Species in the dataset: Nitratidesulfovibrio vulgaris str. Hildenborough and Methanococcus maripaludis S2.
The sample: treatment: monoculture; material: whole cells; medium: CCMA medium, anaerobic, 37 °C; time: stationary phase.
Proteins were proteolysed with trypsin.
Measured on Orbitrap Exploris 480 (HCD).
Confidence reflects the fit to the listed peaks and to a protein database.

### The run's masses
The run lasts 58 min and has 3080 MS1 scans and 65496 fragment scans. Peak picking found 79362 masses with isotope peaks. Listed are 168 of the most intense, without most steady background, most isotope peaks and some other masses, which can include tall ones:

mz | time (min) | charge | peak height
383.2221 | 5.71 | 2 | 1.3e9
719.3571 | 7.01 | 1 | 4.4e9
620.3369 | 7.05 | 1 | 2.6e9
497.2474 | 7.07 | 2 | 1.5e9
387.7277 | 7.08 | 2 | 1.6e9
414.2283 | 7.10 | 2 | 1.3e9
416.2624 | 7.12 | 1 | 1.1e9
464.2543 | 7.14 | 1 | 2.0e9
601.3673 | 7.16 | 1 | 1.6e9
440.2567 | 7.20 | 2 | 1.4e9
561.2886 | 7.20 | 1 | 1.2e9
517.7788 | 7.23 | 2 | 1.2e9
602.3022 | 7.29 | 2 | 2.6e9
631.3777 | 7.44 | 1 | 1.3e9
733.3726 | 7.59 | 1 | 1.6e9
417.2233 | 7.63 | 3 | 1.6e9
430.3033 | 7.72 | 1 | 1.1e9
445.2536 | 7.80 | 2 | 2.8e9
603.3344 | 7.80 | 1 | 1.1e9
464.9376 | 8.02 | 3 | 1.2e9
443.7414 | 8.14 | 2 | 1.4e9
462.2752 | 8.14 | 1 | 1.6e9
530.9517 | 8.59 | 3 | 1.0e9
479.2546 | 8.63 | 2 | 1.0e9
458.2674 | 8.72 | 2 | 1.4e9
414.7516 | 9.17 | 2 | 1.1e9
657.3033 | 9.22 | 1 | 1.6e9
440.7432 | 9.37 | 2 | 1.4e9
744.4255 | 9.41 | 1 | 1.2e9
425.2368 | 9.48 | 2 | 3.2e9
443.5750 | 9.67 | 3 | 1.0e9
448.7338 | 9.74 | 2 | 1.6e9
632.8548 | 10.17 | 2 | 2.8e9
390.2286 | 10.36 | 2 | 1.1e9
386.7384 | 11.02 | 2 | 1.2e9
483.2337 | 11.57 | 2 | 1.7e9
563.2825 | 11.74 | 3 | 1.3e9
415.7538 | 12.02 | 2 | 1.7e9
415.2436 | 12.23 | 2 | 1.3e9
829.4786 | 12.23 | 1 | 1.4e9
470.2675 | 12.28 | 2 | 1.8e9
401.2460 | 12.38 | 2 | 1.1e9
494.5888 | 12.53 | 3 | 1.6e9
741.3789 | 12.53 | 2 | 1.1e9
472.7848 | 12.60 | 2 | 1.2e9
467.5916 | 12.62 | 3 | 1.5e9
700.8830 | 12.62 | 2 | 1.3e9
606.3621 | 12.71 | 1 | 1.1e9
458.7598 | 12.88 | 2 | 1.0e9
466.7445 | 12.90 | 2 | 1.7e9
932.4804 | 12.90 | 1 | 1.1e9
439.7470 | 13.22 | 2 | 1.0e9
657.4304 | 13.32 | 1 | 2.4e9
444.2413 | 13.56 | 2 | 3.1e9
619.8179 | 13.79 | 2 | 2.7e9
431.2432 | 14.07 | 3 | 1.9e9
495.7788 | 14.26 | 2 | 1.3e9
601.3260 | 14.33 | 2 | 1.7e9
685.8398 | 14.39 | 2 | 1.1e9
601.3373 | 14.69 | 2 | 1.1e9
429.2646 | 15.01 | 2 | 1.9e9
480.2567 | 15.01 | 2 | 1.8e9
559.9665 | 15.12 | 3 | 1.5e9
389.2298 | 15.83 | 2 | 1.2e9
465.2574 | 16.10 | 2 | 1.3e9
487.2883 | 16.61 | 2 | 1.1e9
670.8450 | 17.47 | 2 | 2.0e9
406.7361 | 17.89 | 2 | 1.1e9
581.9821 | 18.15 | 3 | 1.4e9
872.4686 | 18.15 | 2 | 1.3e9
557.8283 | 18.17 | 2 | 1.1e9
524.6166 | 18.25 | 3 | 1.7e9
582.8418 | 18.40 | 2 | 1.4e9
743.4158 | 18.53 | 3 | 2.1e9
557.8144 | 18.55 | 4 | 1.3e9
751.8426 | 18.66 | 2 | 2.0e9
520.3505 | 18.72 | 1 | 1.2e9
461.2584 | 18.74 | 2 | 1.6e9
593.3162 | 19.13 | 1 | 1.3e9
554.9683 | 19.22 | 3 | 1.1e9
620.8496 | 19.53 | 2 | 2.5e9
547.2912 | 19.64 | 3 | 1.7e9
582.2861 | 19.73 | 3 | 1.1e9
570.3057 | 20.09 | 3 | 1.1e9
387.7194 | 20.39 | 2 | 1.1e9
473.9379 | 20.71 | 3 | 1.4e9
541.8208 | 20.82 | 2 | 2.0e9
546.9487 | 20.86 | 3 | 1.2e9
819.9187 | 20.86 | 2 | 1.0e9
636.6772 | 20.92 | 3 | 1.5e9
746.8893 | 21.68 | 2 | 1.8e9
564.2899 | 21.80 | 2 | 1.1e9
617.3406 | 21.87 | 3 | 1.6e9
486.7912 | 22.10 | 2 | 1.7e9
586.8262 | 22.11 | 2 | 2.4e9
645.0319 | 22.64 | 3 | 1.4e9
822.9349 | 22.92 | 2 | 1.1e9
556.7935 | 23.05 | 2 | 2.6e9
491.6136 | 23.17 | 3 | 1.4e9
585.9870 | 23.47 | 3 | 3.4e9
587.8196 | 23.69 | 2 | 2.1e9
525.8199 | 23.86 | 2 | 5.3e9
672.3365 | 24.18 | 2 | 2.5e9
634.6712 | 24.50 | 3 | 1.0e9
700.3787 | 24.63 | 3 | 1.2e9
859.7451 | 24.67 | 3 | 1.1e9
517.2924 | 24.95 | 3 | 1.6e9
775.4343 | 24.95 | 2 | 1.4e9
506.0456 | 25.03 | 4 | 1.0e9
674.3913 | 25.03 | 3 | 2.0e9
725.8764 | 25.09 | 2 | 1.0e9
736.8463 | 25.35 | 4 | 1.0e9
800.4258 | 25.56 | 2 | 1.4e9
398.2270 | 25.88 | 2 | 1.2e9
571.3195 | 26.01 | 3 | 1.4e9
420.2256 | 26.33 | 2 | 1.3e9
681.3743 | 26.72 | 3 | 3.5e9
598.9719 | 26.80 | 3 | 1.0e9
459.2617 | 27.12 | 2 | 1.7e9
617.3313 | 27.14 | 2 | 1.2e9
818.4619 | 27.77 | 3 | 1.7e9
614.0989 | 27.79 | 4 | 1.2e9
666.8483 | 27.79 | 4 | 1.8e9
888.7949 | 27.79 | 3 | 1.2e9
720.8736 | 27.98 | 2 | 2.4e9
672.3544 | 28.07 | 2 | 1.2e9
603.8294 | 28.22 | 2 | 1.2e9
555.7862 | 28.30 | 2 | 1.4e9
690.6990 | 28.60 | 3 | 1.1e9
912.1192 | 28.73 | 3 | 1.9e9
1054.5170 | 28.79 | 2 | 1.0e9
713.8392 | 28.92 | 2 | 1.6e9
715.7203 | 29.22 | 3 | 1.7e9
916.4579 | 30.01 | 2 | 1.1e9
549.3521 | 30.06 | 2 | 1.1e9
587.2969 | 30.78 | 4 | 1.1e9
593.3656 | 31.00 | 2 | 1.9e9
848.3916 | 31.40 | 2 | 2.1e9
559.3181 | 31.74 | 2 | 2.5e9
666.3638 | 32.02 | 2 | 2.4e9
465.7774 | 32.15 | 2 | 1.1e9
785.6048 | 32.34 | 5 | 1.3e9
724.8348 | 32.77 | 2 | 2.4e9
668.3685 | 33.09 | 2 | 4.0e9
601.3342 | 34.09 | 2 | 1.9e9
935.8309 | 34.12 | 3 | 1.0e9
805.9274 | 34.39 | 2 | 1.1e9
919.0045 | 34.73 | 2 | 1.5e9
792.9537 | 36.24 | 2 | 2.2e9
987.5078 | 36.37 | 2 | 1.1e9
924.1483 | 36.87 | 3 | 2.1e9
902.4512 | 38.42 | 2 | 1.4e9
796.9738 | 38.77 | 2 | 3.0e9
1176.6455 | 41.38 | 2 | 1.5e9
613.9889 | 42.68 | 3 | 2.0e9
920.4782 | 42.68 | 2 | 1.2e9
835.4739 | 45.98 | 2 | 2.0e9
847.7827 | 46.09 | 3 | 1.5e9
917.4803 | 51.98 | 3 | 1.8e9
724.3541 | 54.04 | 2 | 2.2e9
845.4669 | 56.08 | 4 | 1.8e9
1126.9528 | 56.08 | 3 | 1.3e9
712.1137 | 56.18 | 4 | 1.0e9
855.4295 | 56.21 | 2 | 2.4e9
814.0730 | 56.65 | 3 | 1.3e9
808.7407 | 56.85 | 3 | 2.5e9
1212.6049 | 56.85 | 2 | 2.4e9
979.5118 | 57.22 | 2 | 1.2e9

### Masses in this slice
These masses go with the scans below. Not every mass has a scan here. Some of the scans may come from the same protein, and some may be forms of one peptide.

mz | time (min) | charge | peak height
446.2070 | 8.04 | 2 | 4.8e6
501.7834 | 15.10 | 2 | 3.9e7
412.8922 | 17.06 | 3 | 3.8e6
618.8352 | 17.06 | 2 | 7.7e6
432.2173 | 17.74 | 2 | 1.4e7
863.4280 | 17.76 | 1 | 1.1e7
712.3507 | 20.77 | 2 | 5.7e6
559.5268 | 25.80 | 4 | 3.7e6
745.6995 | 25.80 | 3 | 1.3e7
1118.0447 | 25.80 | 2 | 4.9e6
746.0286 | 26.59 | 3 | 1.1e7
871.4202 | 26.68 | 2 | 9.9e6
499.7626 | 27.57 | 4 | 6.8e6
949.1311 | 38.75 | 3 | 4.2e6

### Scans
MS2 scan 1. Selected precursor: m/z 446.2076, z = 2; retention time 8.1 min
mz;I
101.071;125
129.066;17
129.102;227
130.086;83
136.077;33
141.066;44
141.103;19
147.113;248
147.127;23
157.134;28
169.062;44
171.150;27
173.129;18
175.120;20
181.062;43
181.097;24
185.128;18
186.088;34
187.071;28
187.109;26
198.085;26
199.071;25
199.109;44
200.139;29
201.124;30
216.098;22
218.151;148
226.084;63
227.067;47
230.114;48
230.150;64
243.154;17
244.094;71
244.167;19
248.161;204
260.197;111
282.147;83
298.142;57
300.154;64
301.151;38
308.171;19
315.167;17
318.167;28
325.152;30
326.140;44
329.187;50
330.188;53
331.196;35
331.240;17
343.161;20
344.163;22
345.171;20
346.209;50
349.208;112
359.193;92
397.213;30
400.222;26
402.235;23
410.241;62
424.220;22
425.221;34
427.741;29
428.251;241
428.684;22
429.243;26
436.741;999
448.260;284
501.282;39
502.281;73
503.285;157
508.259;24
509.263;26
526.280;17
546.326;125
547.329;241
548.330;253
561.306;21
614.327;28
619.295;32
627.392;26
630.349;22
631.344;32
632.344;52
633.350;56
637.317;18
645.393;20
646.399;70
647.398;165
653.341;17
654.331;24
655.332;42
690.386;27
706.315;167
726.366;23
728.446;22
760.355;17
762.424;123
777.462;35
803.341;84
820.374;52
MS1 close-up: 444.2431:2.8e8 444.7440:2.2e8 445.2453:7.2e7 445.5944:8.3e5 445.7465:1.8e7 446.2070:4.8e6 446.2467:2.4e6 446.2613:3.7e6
Sequence: ANSDDELK, 80%
Source protein: Coenzyme gamma-F420-2:alpha-L-glutamate ligase (cofF, Q6M0U8), if the peptide is right
Ions assigned: y1 (147.113) | y1-H2O (129.102) | y2 (260.197) | y7-NH3 (803.341) | y1-NH3 (130.086) | y7 (820.374) | b2-NH3 (169.062) | b2 (186.088) | y5 (619.295)

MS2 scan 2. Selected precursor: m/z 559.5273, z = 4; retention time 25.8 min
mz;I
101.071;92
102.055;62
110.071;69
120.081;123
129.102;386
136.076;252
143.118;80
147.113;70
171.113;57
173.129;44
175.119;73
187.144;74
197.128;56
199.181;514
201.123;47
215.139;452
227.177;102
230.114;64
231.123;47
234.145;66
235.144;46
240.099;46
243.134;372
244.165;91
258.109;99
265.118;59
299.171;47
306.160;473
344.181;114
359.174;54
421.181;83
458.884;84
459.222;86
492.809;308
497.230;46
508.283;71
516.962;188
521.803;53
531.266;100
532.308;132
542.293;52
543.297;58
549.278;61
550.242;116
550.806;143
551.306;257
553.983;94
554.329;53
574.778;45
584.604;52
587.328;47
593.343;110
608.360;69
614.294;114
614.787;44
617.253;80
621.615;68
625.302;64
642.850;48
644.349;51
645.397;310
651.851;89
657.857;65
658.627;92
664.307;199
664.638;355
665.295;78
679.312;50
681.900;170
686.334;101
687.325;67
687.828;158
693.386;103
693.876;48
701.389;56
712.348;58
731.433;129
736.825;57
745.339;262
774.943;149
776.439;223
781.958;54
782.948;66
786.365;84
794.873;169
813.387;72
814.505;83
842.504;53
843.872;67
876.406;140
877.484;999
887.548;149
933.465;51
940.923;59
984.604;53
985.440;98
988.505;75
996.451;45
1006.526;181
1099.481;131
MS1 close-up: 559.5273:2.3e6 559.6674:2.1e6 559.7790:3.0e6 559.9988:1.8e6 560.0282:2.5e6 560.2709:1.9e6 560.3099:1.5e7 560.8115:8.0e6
Sequence: LIQEYVDFKNGDTYKDMR, 99%
Source protein: Coenzyme gamma-F420-2:alpha-L-glutamate ligase (cofF, Q6M0U8)
Ions assigned: a2 (199.181) | y2 (306.160) | y12(2+) (745.339) | Y immonium (136.076) | y13(2+) (794.873) | y11(2+) (687.828) | y14(2+) (876.406) | y9 (1099.481) | F immonium (120.081) | y9(2+) (550.242) | y10(2+) (614.294) | b2 (227.177) | y4-H2O (531.266) | y8 (985.440) | Q immonium (101.071) | y11(3+)+i (459.222) | y13-NH3(2+) (786.365) | y11(3+) (458.884) | y3 (421.181) | y1 (175.119) | y6 (813.387) | E immonium (102.055) | y4 (549.278) | y15(2+) (940.923) | y5 (712.348) | y12-NH3(2+) (736.825) | y14(3+) (584.604) | y11-NH3(2+) (679.312) | y12(3+) (497.230) | y16-NH3(2+) (996.451)
Another precursor seems to contribute: LETMINAISK/2 at m/z 560.31, with y1 (147.113) | y2 (234.145) | b2 (243.134) | b3 (344.181) | y5 (532.308) | y8 (877.484) | y9 (1006.526)

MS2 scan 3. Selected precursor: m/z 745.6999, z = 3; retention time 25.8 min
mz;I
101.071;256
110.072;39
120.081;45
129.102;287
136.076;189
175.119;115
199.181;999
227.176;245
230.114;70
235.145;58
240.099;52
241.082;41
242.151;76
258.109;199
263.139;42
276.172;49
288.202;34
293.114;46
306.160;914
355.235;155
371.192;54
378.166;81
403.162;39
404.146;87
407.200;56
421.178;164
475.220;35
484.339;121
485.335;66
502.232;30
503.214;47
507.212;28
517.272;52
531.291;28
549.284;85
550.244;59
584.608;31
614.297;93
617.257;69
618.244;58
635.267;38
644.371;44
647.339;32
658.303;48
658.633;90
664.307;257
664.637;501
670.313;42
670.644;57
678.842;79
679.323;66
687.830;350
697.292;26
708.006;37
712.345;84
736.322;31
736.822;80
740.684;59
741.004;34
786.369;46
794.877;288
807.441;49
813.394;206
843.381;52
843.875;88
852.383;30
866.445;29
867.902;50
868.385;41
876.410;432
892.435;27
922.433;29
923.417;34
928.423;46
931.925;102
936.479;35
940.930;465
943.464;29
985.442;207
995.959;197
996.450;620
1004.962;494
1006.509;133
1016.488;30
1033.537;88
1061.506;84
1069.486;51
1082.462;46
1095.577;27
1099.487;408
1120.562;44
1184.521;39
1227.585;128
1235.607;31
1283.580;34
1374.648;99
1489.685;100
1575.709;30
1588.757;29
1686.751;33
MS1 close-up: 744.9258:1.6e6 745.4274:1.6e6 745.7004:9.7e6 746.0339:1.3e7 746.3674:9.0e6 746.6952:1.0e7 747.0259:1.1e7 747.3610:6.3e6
The same neutral mass as scan 2, at another charge and at about the same time. Recurring here: scan 2's y8, y9, y9(2+), y10(2+), y11(2+), y13(2+), y14(2+) and y15(2+).
Sequence: LIQEYVDFKNGDTYKDMR, 99%
Source protein: Coenzyme gamma-F420-2:alpha-L-glutamate ligase (cofF, Q6M0U8)
Ions assigned: a2 (199.181) | y2 (306.160) | y16-NH3(2+) (996.450) | y16(2+) (1004.962) | y15(2+) (940.930) | y14(2+) (876.410) | y9 (1099.487) | y11(2+) (687.830) | y13(2+) (794.877) | Q immonium (101.071) | b2 (227.176) | y8 (985.442) | y6 (813.394) | int QE (258.109) | y16-H2O(2+) (995.959) | Y immonium (136.076) | b3 (355.235) | y10 (1227.585) | y1 (175.119) | y15-H2O(2+) (931.925) | y12 (1489.685) | y11 (1374.648) | y10(2+) (614.297) | y4 (549.284) | y5 (712.345) | y17(2+) (1061.506) | int YVD (378.166) | y12-NH3(2+) (736.822) | int IQ (242.151) | int QE-CO (230.114) | y11-NH3(2+) (679.323) | y9(2+) (550.244) | int YV-CO (235.145) | y16(3+)+i (670.644) | y6(2+) (407.200) | int IQE (371.192) | int QE-H2O (240.099) | y14-NH3(2+) (867.902) | int FK (276.172) | int EY (293.114) | y9-NH3 (1082.462) | y7 (928.423) | y13-NH3(2+) (786.369) | F immonium (120.081) | int YV (263.139) | y16(3+) (670.313) | y17(3+) (708.006) | b5 (647.339) | y13 (1588.757) | int EYVD (507.212)
Another precursor seems to contribute: QSHLMDKYDSPEYLNEIR/3 at m/z 746.69, with y2 (288.202) | y4 (531.291) | y5 (644.371) | y6 (807.441) | y7 (936.479) | y8 (1033.537) | y9 (1120.562)

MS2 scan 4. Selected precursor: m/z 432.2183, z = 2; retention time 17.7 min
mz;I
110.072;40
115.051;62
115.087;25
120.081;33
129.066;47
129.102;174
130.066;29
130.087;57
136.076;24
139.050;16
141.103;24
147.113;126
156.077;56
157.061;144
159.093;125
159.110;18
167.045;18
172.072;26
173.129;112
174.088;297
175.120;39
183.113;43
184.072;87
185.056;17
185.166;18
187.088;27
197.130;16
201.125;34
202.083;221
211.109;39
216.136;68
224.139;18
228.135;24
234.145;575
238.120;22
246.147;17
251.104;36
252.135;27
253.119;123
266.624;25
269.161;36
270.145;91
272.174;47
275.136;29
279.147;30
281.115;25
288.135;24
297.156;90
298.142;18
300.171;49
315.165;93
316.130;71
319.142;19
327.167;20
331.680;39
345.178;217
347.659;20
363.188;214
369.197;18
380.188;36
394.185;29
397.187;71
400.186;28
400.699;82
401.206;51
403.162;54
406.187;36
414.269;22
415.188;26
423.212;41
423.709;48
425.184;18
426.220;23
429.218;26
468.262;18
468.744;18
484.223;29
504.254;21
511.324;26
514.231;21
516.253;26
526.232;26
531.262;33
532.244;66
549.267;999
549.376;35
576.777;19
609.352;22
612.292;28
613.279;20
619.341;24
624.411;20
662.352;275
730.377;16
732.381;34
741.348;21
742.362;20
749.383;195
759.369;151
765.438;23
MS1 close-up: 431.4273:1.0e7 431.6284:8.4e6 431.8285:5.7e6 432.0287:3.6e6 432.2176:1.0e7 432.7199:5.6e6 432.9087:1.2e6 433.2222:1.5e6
Sequence: NSIWESK, 99%
Source protein: Coenzyme gamma-F420-2:alpha-L-glutamate ligase (cofF, Q6M0U8)
Ions assigned: y4 (549.267) | y2 (234.145) | a2 (174.088) | y5 (662.352) | b2 (202.083) | y3-H2O (345.178) | y3 (363.188) | y6 (749.383) | y1-H2O (129.102) | y1 (147.113) | W immonium (159.093) | int SI-CO (173.129) | b3 (315.165) | b3-H2O (297.156) | b2-H2O (184.072) | int WE (316.130) | y2-H2O (216.136) | y4-NH3 (532.244) | y1-NH3 (130.087) | int WES (403.162) | int IW (300.171) | int IW-CO (272.174) | int SI-H2O (183.113) | p-H2O(2+) (423.212) | y5(2+) (331.680) | int SI (201.125) | y4-H2O (531.262) | y4(2+) (275.136) | b4-NH3 (484.223) | y4-NH3(2+) (266.624) | int WE-CO (288.135) | b3-NH3 (298.142) | b2-NH3 (185.056)

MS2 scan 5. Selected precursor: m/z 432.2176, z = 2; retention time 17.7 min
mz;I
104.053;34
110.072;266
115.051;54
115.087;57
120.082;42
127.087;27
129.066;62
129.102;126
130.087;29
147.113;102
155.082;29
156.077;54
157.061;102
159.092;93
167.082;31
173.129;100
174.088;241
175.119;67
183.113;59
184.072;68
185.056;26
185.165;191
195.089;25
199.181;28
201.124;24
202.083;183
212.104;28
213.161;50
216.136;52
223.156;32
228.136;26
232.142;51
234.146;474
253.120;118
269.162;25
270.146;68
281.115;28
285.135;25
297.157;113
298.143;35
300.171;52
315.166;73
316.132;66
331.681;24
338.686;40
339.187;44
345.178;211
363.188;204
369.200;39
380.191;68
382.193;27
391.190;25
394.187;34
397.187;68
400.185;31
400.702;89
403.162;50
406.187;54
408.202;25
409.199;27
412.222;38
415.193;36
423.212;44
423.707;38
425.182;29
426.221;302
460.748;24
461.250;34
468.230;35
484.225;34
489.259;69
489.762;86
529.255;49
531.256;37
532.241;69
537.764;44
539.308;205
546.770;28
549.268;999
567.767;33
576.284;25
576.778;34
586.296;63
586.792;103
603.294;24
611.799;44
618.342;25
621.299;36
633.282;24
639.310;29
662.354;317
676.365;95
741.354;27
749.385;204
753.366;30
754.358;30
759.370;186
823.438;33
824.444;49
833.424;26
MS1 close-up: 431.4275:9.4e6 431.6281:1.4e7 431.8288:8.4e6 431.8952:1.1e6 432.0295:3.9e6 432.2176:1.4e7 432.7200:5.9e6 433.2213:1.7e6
Same precursor as scan 4 and at about the same time. The peaks in common include that scan's b3, y1, y2, y3, y4, y5, y5(2+) and y6.
Sequence: NSIWESK, 99%
Source protein: Coenzyme gamma-F420-2:alpha-L-glutamate ligase (cofF, Q6M0U8)
Ions assigned: y4 (549.268) | y2 (234.146) | y5 (662.354) | a2 (174.088) | y3-H2O (345.178) | y6 (749.385) | y3 (363.188) | b2 (202.083) | y1-H2O (129.102) | b3-H2O (297.157) | y1 (147.113) | int SI-CO (173.129) | W immonium (159.092) | b3 (315.166) | y4-NH3 (532.241) | b2-H2O (184.072) | int WE (316.132) | int SI-H2O (183.113) | int IW (300.171) | y2-H2O (216.136) | int WES (403.162) | p-H2O(2+) (423.212) | p-NH3(2+) (423.707) | y4-H2O (531.256) | b3-NH3 (298.143) | b4-NH3 (484.225) | y1-NH3 (130.087) | b2-NH3 (185.056) | y5(2+) (331.681) | int SI (201.124)
Another precursor seems to contribute: VILEHTSANPNGPFHIGHGR/5 at m/z 431.43, with y1 (175.119) | b2 (213.161) | y2 (232.142) | y3 (369.200) | y4 (426.221) | y5 (539.308) | y6 (676.365) | y7 (823.438)

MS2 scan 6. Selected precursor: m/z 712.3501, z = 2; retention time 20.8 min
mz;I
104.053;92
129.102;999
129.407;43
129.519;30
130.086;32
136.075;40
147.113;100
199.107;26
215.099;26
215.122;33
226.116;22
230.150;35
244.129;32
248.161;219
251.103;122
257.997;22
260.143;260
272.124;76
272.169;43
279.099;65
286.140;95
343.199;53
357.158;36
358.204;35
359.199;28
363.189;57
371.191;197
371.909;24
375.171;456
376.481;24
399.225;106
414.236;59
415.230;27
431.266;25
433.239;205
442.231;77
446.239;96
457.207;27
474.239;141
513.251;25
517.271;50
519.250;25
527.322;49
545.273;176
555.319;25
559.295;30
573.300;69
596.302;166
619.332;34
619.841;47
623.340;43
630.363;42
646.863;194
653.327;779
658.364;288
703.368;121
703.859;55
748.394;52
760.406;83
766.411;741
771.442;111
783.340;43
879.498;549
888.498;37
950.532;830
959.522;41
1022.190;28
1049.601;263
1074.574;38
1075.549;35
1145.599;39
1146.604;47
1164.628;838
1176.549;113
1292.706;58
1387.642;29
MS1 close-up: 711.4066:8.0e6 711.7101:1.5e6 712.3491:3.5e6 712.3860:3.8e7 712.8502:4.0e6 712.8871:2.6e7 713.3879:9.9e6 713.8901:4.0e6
Sequence: DYADAKHFLDTK, 90%
Source protein: Coenzyme gamma-F420-2:alpha-L-glutamate ligase (cofF, Q6M0U8)
Ions assigned: y1-H2O (129.102) | y2 (248.161) | a2 (251.103) | b10 (1176.549) | y1 (147.113) | y6 (760.406) | y10(2+) (573.300) | b2 (279.099) | y3 (363.189) | y10+i (1146.604) | y5 (623.340) | b7-H2O (783.340) | y8 (959.522) | Y immonium (136.075) | y10 (1145.599) | y9 (1074.574) | y7 (888.498) | y2-H2O (230.150) | y1-NH3 (130.086)
Another precursor seems to contribute: MKDVAIIGYGQTK/2 at m/z 712.39, with b2 (260.143) | b3 (375.171) | y4 (433.239) | b4 (474.239) | y5 (596.302) | y6 (653.327) | b6 (658.364) | y7 (766.411) | b7 (771.442) | y8 (879.498) | y9 (950.532) | y10 (1049.601) | y11 (1164.628)

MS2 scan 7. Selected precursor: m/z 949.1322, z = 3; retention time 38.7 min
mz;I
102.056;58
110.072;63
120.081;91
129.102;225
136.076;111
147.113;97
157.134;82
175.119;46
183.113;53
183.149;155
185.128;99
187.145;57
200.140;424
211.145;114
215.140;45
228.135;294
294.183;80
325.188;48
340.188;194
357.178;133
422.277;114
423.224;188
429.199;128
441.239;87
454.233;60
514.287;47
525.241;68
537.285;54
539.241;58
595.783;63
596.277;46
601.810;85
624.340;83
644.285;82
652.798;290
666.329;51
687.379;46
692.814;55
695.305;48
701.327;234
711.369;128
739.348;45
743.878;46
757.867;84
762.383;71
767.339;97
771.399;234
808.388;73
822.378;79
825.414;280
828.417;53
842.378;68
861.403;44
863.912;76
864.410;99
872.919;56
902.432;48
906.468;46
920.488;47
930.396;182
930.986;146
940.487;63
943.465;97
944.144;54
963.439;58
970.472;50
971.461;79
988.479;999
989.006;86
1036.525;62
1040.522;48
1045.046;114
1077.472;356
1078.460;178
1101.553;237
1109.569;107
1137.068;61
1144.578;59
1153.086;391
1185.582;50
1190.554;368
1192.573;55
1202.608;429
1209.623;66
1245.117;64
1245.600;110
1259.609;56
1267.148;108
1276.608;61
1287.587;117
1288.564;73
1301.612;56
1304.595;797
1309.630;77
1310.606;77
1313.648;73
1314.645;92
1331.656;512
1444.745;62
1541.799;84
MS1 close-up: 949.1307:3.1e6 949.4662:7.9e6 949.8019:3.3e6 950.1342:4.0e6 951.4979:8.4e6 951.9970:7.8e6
Sequence: NLESEGHYFINPLETIYNSSDKFK, 99%
Source protein: Coenzyme gamma-F420-2:alpha-L-glutamate ligase (cofF, Q6M0U8)
Ions assigned: y8 (988.479) | b11 (1304.595) | y11 (1331.656) | y10 (1202.608) | a2 (200.140) | b10 (1190.554) | b9 (1077.472) | b2 (228.135) | b11(2+) (652.798) | y7 (825.414) | y9 (1101.553) | y13(2+) (771.399) | b12(2+) (701.327) | y1-H2O (129.102) | int PLE (340.188) | b8 (930.396) | int PL-CO (183.149) | b3 (357.178) | y6 (711.369) | int PL (211.145) | y3 (422.277) | Y immonium (136.076) | b15-NH3(2+) (864.410) | y1 (147.113) | p-NH3(3+) (943.465) | b7 (767.339) | y11-H2O+i (1314.645) | F immonium (120.081) | int PLET (441.239) | y10(2+) (601.810) | b13(2+) (757.867) | y13 (1541.799) | y5 (624.340) | b11-NH3(2+) (644.285) | y2 (294.183) | y8-NH3 (971.461) | y22(2+) (1309.630) | b15-H2O(2+) (863.912) | y7-NH3 (808.388) | y11-H2O (1313.648) | y21(2+) (1245.117) | b10(2+) (595.783) | H immonium (110.072) | y12 (1444.745) | y19(2+) (1137.068) | b22(2+) (1276.608) | int NPLE (454.233) | E immonium (102.056) | b9(2+) (539.241) | int TI-CO (187.145) | b15(2+) (872.919) | y20-H2O(2+) (1192.573) | b12-NH3(2+) (692.814) | y14(2+) (828.417) | y11(2+) (666.329) | y10-NH3 (1185.582) | y8-H2O (970.472) | int INP (325.188) | int TI (215.140)

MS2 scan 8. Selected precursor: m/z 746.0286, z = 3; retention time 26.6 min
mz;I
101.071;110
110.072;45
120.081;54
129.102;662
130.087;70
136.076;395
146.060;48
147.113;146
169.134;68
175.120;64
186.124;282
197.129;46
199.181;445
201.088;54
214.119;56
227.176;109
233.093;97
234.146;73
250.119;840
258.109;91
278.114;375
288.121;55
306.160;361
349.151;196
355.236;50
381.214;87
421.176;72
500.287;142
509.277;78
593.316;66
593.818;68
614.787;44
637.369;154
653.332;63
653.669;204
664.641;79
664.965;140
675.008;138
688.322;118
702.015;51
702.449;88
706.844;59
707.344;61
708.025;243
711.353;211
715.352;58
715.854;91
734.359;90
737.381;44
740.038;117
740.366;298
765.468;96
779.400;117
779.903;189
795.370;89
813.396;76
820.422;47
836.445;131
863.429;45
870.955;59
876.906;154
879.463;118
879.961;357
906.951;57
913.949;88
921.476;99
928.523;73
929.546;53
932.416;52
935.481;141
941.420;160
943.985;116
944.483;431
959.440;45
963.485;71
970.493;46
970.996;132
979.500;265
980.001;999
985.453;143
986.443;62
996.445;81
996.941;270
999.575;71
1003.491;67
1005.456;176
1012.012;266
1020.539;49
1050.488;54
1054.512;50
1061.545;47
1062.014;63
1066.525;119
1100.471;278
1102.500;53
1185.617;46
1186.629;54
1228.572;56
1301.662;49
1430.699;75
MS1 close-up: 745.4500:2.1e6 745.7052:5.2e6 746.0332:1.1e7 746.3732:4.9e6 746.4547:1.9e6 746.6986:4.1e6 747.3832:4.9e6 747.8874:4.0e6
Compared with scan 2, the neutral mass is about 0.98 Da heavier. Recurring here: that scan's b2, y1, y2, y6 and y8. Shifted by that mass, divided by the ion's charge: scan 2's y9 to 1100.471, y10(2+) to 614.787, y11(2+) to 688.322, y13(2+) to 795.370, y14(2+) to 876.906.
Sequence: LIQEYVDFKN[+0.9840]GDTYKDMR, 98%
Source protein: Coenzyme gamma-F420-2:alpha-L-glutamate ligase (cofF, Q6M0U8)
Ions assigned: a2 (199.181) | Y immonium (136.076) | y2 (306.160) | y9 (1100.471) | y16-NH3(2+) (996.941) | y16(2+) (1005.456) | y15(2+) (941.420) | y14(2+) (876.906) | y8 (985.453) | y11(2+) (688.322) | Q immonium (101.071) | b2 (227.176) | y13(2+) (795.370) | y16-H2O(2+) (996.445) | y6 (813.396) | int QEY (421.176) | y1 (175.120) | y10 (1228.572) | F immonium (120.081) | y15-H2O(2+) (932.416) | b3 (355.236) | y10(2+) (614.787)

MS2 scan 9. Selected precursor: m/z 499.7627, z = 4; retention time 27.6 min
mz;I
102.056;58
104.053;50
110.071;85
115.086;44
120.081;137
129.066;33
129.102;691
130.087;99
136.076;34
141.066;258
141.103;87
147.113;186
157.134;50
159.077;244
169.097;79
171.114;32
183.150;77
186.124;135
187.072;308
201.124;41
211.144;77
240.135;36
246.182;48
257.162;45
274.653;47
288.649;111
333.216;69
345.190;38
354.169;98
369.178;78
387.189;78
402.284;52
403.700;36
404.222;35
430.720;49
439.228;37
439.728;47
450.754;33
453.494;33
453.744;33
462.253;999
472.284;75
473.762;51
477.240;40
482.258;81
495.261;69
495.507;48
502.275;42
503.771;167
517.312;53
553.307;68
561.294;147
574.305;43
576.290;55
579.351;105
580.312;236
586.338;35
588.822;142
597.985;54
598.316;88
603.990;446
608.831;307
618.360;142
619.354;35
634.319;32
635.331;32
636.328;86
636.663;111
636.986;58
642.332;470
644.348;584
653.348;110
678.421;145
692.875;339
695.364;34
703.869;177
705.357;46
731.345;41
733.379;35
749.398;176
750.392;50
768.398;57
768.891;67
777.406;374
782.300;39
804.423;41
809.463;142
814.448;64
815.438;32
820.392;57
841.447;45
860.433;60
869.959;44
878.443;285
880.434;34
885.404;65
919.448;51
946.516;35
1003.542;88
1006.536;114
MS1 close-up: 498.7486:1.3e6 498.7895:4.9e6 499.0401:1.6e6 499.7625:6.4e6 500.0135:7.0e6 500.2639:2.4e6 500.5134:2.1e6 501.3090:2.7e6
Sequence: no reliable match
Some peaks fit a peptide that may have been co-isolated: LPAGGVGHMVFVSVK/3 at m/z 499.95, with y1 (147.113) | b2 (211.144) | y2 (246.182) | y3 (333.216) | y5 (579.351) | y6 (678.421) | y7 (809.463) | y8 (946.516) | y9 (1003.542)

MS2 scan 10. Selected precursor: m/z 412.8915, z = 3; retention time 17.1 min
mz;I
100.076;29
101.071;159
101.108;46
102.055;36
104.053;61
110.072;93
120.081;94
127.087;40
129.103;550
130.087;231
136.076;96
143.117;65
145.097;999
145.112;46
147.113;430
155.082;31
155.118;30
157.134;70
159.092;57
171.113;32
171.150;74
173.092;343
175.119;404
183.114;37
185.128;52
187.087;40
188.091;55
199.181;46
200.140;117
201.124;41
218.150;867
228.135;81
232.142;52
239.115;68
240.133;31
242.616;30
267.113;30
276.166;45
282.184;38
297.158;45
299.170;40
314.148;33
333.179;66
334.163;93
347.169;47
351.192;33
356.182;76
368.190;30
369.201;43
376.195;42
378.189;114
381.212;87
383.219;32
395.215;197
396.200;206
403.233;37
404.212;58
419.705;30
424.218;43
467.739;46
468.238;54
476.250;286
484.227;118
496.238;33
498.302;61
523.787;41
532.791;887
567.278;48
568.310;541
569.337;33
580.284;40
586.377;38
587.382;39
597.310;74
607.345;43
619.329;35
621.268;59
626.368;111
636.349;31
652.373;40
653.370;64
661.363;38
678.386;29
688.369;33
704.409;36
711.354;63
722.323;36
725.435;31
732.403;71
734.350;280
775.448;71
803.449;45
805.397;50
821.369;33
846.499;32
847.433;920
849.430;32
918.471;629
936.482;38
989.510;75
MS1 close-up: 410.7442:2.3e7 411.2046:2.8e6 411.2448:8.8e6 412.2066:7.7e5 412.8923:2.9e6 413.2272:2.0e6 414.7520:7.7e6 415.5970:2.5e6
Sequence: TALIRDYADAK, 99%
Source protein: Coenzyme gamma-F420-2:alpha-L-glutamate ligase (cofF, Q6M0U8)
Ions assigned: a2 (145.097) | y9(2+) (532.791) | y2 (218.150) | y1-H2O (129.103) | y10(2+) (568.310) | y1 (147.113) | b2 (173.092) | y8(2+) (476.250) | y1-NH3 (130.087) | y2-H2O (200.140) | Y immonium (136.076) | int AL-CO (157.134) | y3 (333.179) | b6-NH3 (653.370) | int LIRD (498.302) | y4 (404.212) | y8-NH3(2+)+i (468.238) | int AL (185.128) | y5 (567.278) | K immonium (101.108) | y8-NH3(2+) (467.739) | y9-H2O(2+) (523.787) | y2-NH3 (201.124) | b6-H2O (652.373) | b2-H2O (155.082) | y7(2+) (419.705)

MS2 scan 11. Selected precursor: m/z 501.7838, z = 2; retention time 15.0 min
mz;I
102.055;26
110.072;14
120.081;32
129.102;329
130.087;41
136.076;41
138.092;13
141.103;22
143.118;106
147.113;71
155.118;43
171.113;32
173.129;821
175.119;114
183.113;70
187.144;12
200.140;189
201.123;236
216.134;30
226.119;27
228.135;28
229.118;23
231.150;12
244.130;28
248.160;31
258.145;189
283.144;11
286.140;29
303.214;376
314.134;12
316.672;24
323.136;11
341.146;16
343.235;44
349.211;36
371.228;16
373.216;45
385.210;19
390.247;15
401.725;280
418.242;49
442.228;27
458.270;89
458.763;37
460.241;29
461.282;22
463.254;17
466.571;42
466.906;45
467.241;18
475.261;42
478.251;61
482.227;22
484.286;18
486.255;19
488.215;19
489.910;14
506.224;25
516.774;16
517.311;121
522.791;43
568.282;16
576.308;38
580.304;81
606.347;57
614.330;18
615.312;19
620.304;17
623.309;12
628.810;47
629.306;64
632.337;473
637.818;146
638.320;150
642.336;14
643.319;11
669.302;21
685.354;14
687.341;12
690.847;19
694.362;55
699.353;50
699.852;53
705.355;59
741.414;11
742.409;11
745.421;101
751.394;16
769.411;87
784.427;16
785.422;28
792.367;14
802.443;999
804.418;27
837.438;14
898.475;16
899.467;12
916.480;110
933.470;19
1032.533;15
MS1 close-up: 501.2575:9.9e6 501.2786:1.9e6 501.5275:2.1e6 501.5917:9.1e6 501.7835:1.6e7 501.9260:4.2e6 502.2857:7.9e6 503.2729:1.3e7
Sequence: SLGIDVDKR, 99%
Source protein: Coenzyme gamma-F420-2:alpha-L-glutamate ligase (cofF, Q6M0U8)
Ions assigned: y7 (802.443) | a2 (173.129) | y5 (632.337) | y2 (303.214) | y7(2+) (401.725) | b2 (201.123) | b3 (258.145) | y4 (517.311) | y1 (175.119) | int LG-CO (143.118) | y6 (745.421) | y8(2+) (458.270) | b2-H2O (183.113) | y3 (418.242) | y6(2+) (373.216) | a4 (343.235) | int LG (171.113) | int DK-CO (216.134) | int GID (286.140) | y7-NH3 (785.422) | int DK (244.130) | y5(2+) (316.672) | int ID (229.118) | y5-NH3 (615.312) | int GIDV (385.210) | b5 (486.255) | y5-H2O (614.330) | b4 (371.228) | y7-H2O (784.427)
Another precursor seems to contribute: NLDDKFYKETTK/3 at m/z 501.26, with y1 (147.113) | b2 (228.135) | y2 (248.160) | y3 (349.211) | y4 (478.251) | y5 (606.347) | y6 (769.411) | y7 (916.480)

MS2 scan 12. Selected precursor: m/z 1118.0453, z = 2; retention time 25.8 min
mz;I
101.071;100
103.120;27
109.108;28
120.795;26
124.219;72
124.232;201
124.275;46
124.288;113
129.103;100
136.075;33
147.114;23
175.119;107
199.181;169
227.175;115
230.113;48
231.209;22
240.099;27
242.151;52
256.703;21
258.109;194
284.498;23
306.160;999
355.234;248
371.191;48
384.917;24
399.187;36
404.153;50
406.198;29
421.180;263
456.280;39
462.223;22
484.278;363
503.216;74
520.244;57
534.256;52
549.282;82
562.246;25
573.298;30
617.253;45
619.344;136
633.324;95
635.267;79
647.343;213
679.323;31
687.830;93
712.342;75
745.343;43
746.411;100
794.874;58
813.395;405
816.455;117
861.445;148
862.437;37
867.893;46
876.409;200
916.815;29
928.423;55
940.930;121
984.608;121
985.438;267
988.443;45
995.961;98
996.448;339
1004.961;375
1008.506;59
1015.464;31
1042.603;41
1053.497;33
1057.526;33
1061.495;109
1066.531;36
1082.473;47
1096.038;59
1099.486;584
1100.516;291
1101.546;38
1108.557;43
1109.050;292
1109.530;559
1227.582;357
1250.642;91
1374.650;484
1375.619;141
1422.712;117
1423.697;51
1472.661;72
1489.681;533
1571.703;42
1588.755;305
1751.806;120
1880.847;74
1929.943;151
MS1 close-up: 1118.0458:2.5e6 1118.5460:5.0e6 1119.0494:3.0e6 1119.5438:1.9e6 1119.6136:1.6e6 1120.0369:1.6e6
Same neutral mass as scan 3, at another charge and at about the same time. Shared peaks include that scan's y11(2+), y12, y13, y13(2+), y14(2+), y15(2+), y16(2+) and y17(2+).
Sequence: LIQEYVDFKNGDTYKDMR, 99%
Source protein: Coenzyme gamma-F420-2:alpha-L-glutamate ligase (cofF, Q6M0U8)
Ions assigned: y2 (306.160) | y9 (1099.486) | p-NH3(2+) (1109.530) | y12 (1489.681) | y11 (1374.650) | y6 (813.395) | y16(2+) (1004.961) | b4 (484.278) | y10 (1227.582) | y16-NH3(2+) (996.448) | y13 (1588.755) | p-H2O(2+) (1109.050) | y8 (985.438) | b3 (355.234) | b5 (647.343) | y14(2+) (876.409) | int QE (258.109) | a2 (199.181) | b16 (1929.943) | b7 (861.445) | a5 (619.344) | y15(2+) (940.930) | y14 (1751.806) | b2 (227.175) | y17(2+) (1061.495) | y1 (175.119) | Q immonium (101.071) | b6 (746.411) | y16-H2O(2+) (995.961) | y11(2+) (687.830) | b10 (1250.642) | y4 (549.282) | y5 (712.342) | y15 (1880.847) | y12-NH3 (1472.661) | b8 (1008.506) | y13(2+) (794.874) | int QEYV (520.244) | y7 (928.423) | int IQEY (534.256) | int IQ (242.151) | int IQE (371.191) | int QE-CO (230.113) | y14-NH3(2+) (867.893) | y12(2+) (745.343) | y13-NH3 (1571.703) | a4 (456.280) | Y immonium (136.075) | y11-NH3(2+) (679.323) | int QE-H2O (240.099)

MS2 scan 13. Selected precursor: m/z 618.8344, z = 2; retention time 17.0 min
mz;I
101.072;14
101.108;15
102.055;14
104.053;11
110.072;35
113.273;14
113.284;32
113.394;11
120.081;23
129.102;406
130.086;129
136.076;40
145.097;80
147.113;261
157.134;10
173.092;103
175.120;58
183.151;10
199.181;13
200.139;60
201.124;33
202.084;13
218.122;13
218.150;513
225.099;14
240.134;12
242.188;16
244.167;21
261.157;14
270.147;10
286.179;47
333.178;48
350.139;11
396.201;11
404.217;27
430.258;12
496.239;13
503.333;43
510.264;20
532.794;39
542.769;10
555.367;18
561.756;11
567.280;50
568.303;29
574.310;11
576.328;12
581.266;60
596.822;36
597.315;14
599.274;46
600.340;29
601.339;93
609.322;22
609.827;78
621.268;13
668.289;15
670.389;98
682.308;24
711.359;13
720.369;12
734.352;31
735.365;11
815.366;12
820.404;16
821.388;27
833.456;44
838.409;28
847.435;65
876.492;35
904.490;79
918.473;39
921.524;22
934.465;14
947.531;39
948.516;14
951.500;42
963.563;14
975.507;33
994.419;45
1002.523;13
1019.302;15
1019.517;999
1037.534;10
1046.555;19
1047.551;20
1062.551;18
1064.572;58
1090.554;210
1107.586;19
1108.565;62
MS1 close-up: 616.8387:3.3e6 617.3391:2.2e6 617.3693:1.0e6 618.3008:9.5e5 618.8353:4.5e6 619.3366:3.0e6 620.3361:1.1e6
The same neutral mass as scan 10, in a different charge state and at about the same time. Shared peaks include that scan's b2, y1, y2, y3, y4, y5, y9(2+) and y10(2+).
Sequence: TALIRDYADAK, 99%
Source protein: Coenzyme gamma-F420-2:alpha-L-glutamate ligase (cofF, Q6M0U8)
Ions assigned: b9 (1019.517) | y2 (218.150) | y1-H2O (129.102) | y1 (147.113) | b10 (1090.554) | y1-NH3 (130.086) | b2 (173.092) | b6 (670.389) | a2 (145.097) | b8 (904.490) | p-H2O(2+) (609.827) | y2-H2O (200.139) | y9 (1064.572) | y5 (567.280) | y3 (333.178) | b3 (286.179) | b7 (833.456) | y8 (951.500) | Y immonium (136.076) | y9(2+) (532.794) | a8 (876.492) | y2-NH3 (201.124) | y10(2+) (568.303) | y7 (838.409) | y7-NH3 (821.388) | y4 (404.217) | y6 (682.308) | y9-NH3 (1047.551) | b9(2+) (510.264) | y9-H2O (1046.555) | b5 (555.367) | y7-H2O (820.404) | K immonium (101.108) | y8-NH3 (934.465) | int DYA (350.139)

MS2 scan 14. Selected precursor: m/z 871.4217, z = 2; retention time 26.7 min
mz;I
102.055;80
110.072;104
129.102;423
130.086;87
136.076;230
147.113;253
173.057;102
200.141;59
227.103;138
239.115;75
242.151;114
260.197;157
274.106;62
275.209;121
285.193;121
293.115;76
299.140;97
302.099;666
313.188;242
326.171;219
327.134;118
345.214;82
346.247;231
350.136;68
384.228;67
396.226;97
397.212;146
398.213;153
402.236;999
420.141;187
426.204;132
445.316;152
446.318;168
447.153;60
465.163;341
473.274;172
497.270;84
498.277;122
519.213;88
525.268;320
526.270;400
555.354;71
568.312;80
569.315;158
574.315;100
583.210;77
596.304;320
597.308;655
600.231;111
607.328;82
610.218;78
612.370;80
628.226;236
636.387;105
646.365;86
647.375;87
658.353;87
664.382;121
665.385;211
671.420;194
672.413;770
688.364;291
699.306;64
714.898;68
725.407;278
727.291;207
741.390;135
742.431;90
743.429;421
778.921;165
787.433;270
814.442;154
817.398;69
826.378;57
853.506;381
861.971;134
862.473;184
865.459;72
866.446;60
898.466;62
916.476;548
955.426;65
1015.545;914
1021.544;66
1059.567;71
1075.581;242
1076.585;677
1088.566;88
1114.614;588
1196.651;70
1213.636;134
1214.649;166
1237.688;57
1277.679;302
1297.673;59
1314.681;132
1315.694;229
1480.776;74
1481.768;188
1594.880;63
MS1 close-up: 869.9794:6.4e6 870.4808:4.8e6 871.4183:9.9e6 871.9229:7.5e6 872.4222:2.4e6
Sequence: DGEYYVVEVNTAPGTK, 99%
Source protein: Coenzyme gamma-F420-2:alpha-L-glutamate ligase (cofF, Q6M0U8)
Ions assigned: y4 (402.236) | y10 (1015.545) | b3 (302.099) | y11 (1114.614) | y9 (916.476) | y1-H2O (129.102) | b4 (465.163) | int YYVV (525.268) | y12 (1277.679) | y7 (688.364) | y8 (787.433) | y1 (147.113) | b5 (628.226) | Y immonium (136.076) | b6 (727.291) | y5 (473.274) | int YYV (426.204) | a5 (600.231) | b2 (173.057) | y6 (574.315) | y1-NH3 (130.086) | E immonium (102.055) | b5-H2O (610.218) | int GEY (350.136) | y4-H2O (384.228) | y9-H2O (898.466) | a3 (274.106) | b4-H2O (447.153)
Another precursor seems to contribute: IAGAITHPLTNFNEIK/2 at m/z 869.98, with b3 (242.151) | y2 (260.197) | b4 (313.188) | b7 (664.382) | y9 (1075.581)

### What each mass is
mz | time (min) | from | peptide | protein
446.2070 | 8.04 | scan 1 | ANSDDELK (uncertain) | cofF, if the peptide is right
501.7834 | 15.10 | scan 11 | SLGIDVDKR | cofF
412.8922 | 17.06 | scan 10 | TALIRDYADAK | cofF
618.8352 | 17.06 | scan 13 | TALIRDYADAK | cofF
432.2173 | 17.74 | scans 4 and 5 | NSIWESK | cofF
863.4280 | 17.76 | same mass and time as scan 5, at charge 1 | NSIWESK | cofF
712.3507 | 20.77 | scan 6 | DYADAKHFLDTK | cofF
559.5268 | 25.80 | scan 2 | LIQEYVDFKNGDTYKDMR | cofF
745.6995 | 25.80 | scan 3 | LIQEYVDFKNGDTYKDMR | cofF
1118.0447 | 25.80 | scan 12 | LIQEYVDFKNGDTYKDMR | cofF
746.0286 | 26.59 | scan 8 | LIQEYVDFKN[+0.9840]GDTYKDMR | cofF
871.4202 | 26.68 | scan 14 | DGEYYVVEVNTAPGTK | cofF
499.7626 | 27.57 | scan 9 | not assigned | -
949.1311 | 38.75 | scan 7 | NLESEGHYFINPLETIYNSSDKFK | cofF

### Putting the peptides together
- Scans 2, 3, 4, 5, 6, 7, 8, 10, 11, 12, 13 and 14: 7 peptides of Coenzyme gamma-F420-2:alpha-L-glutamate ligase (cofF, Q6M0U8). These scans cover residues 73-96, 111-127, 161-185, 247-262 and 266-274 of its 285 residues. Scan 1 may belong here too.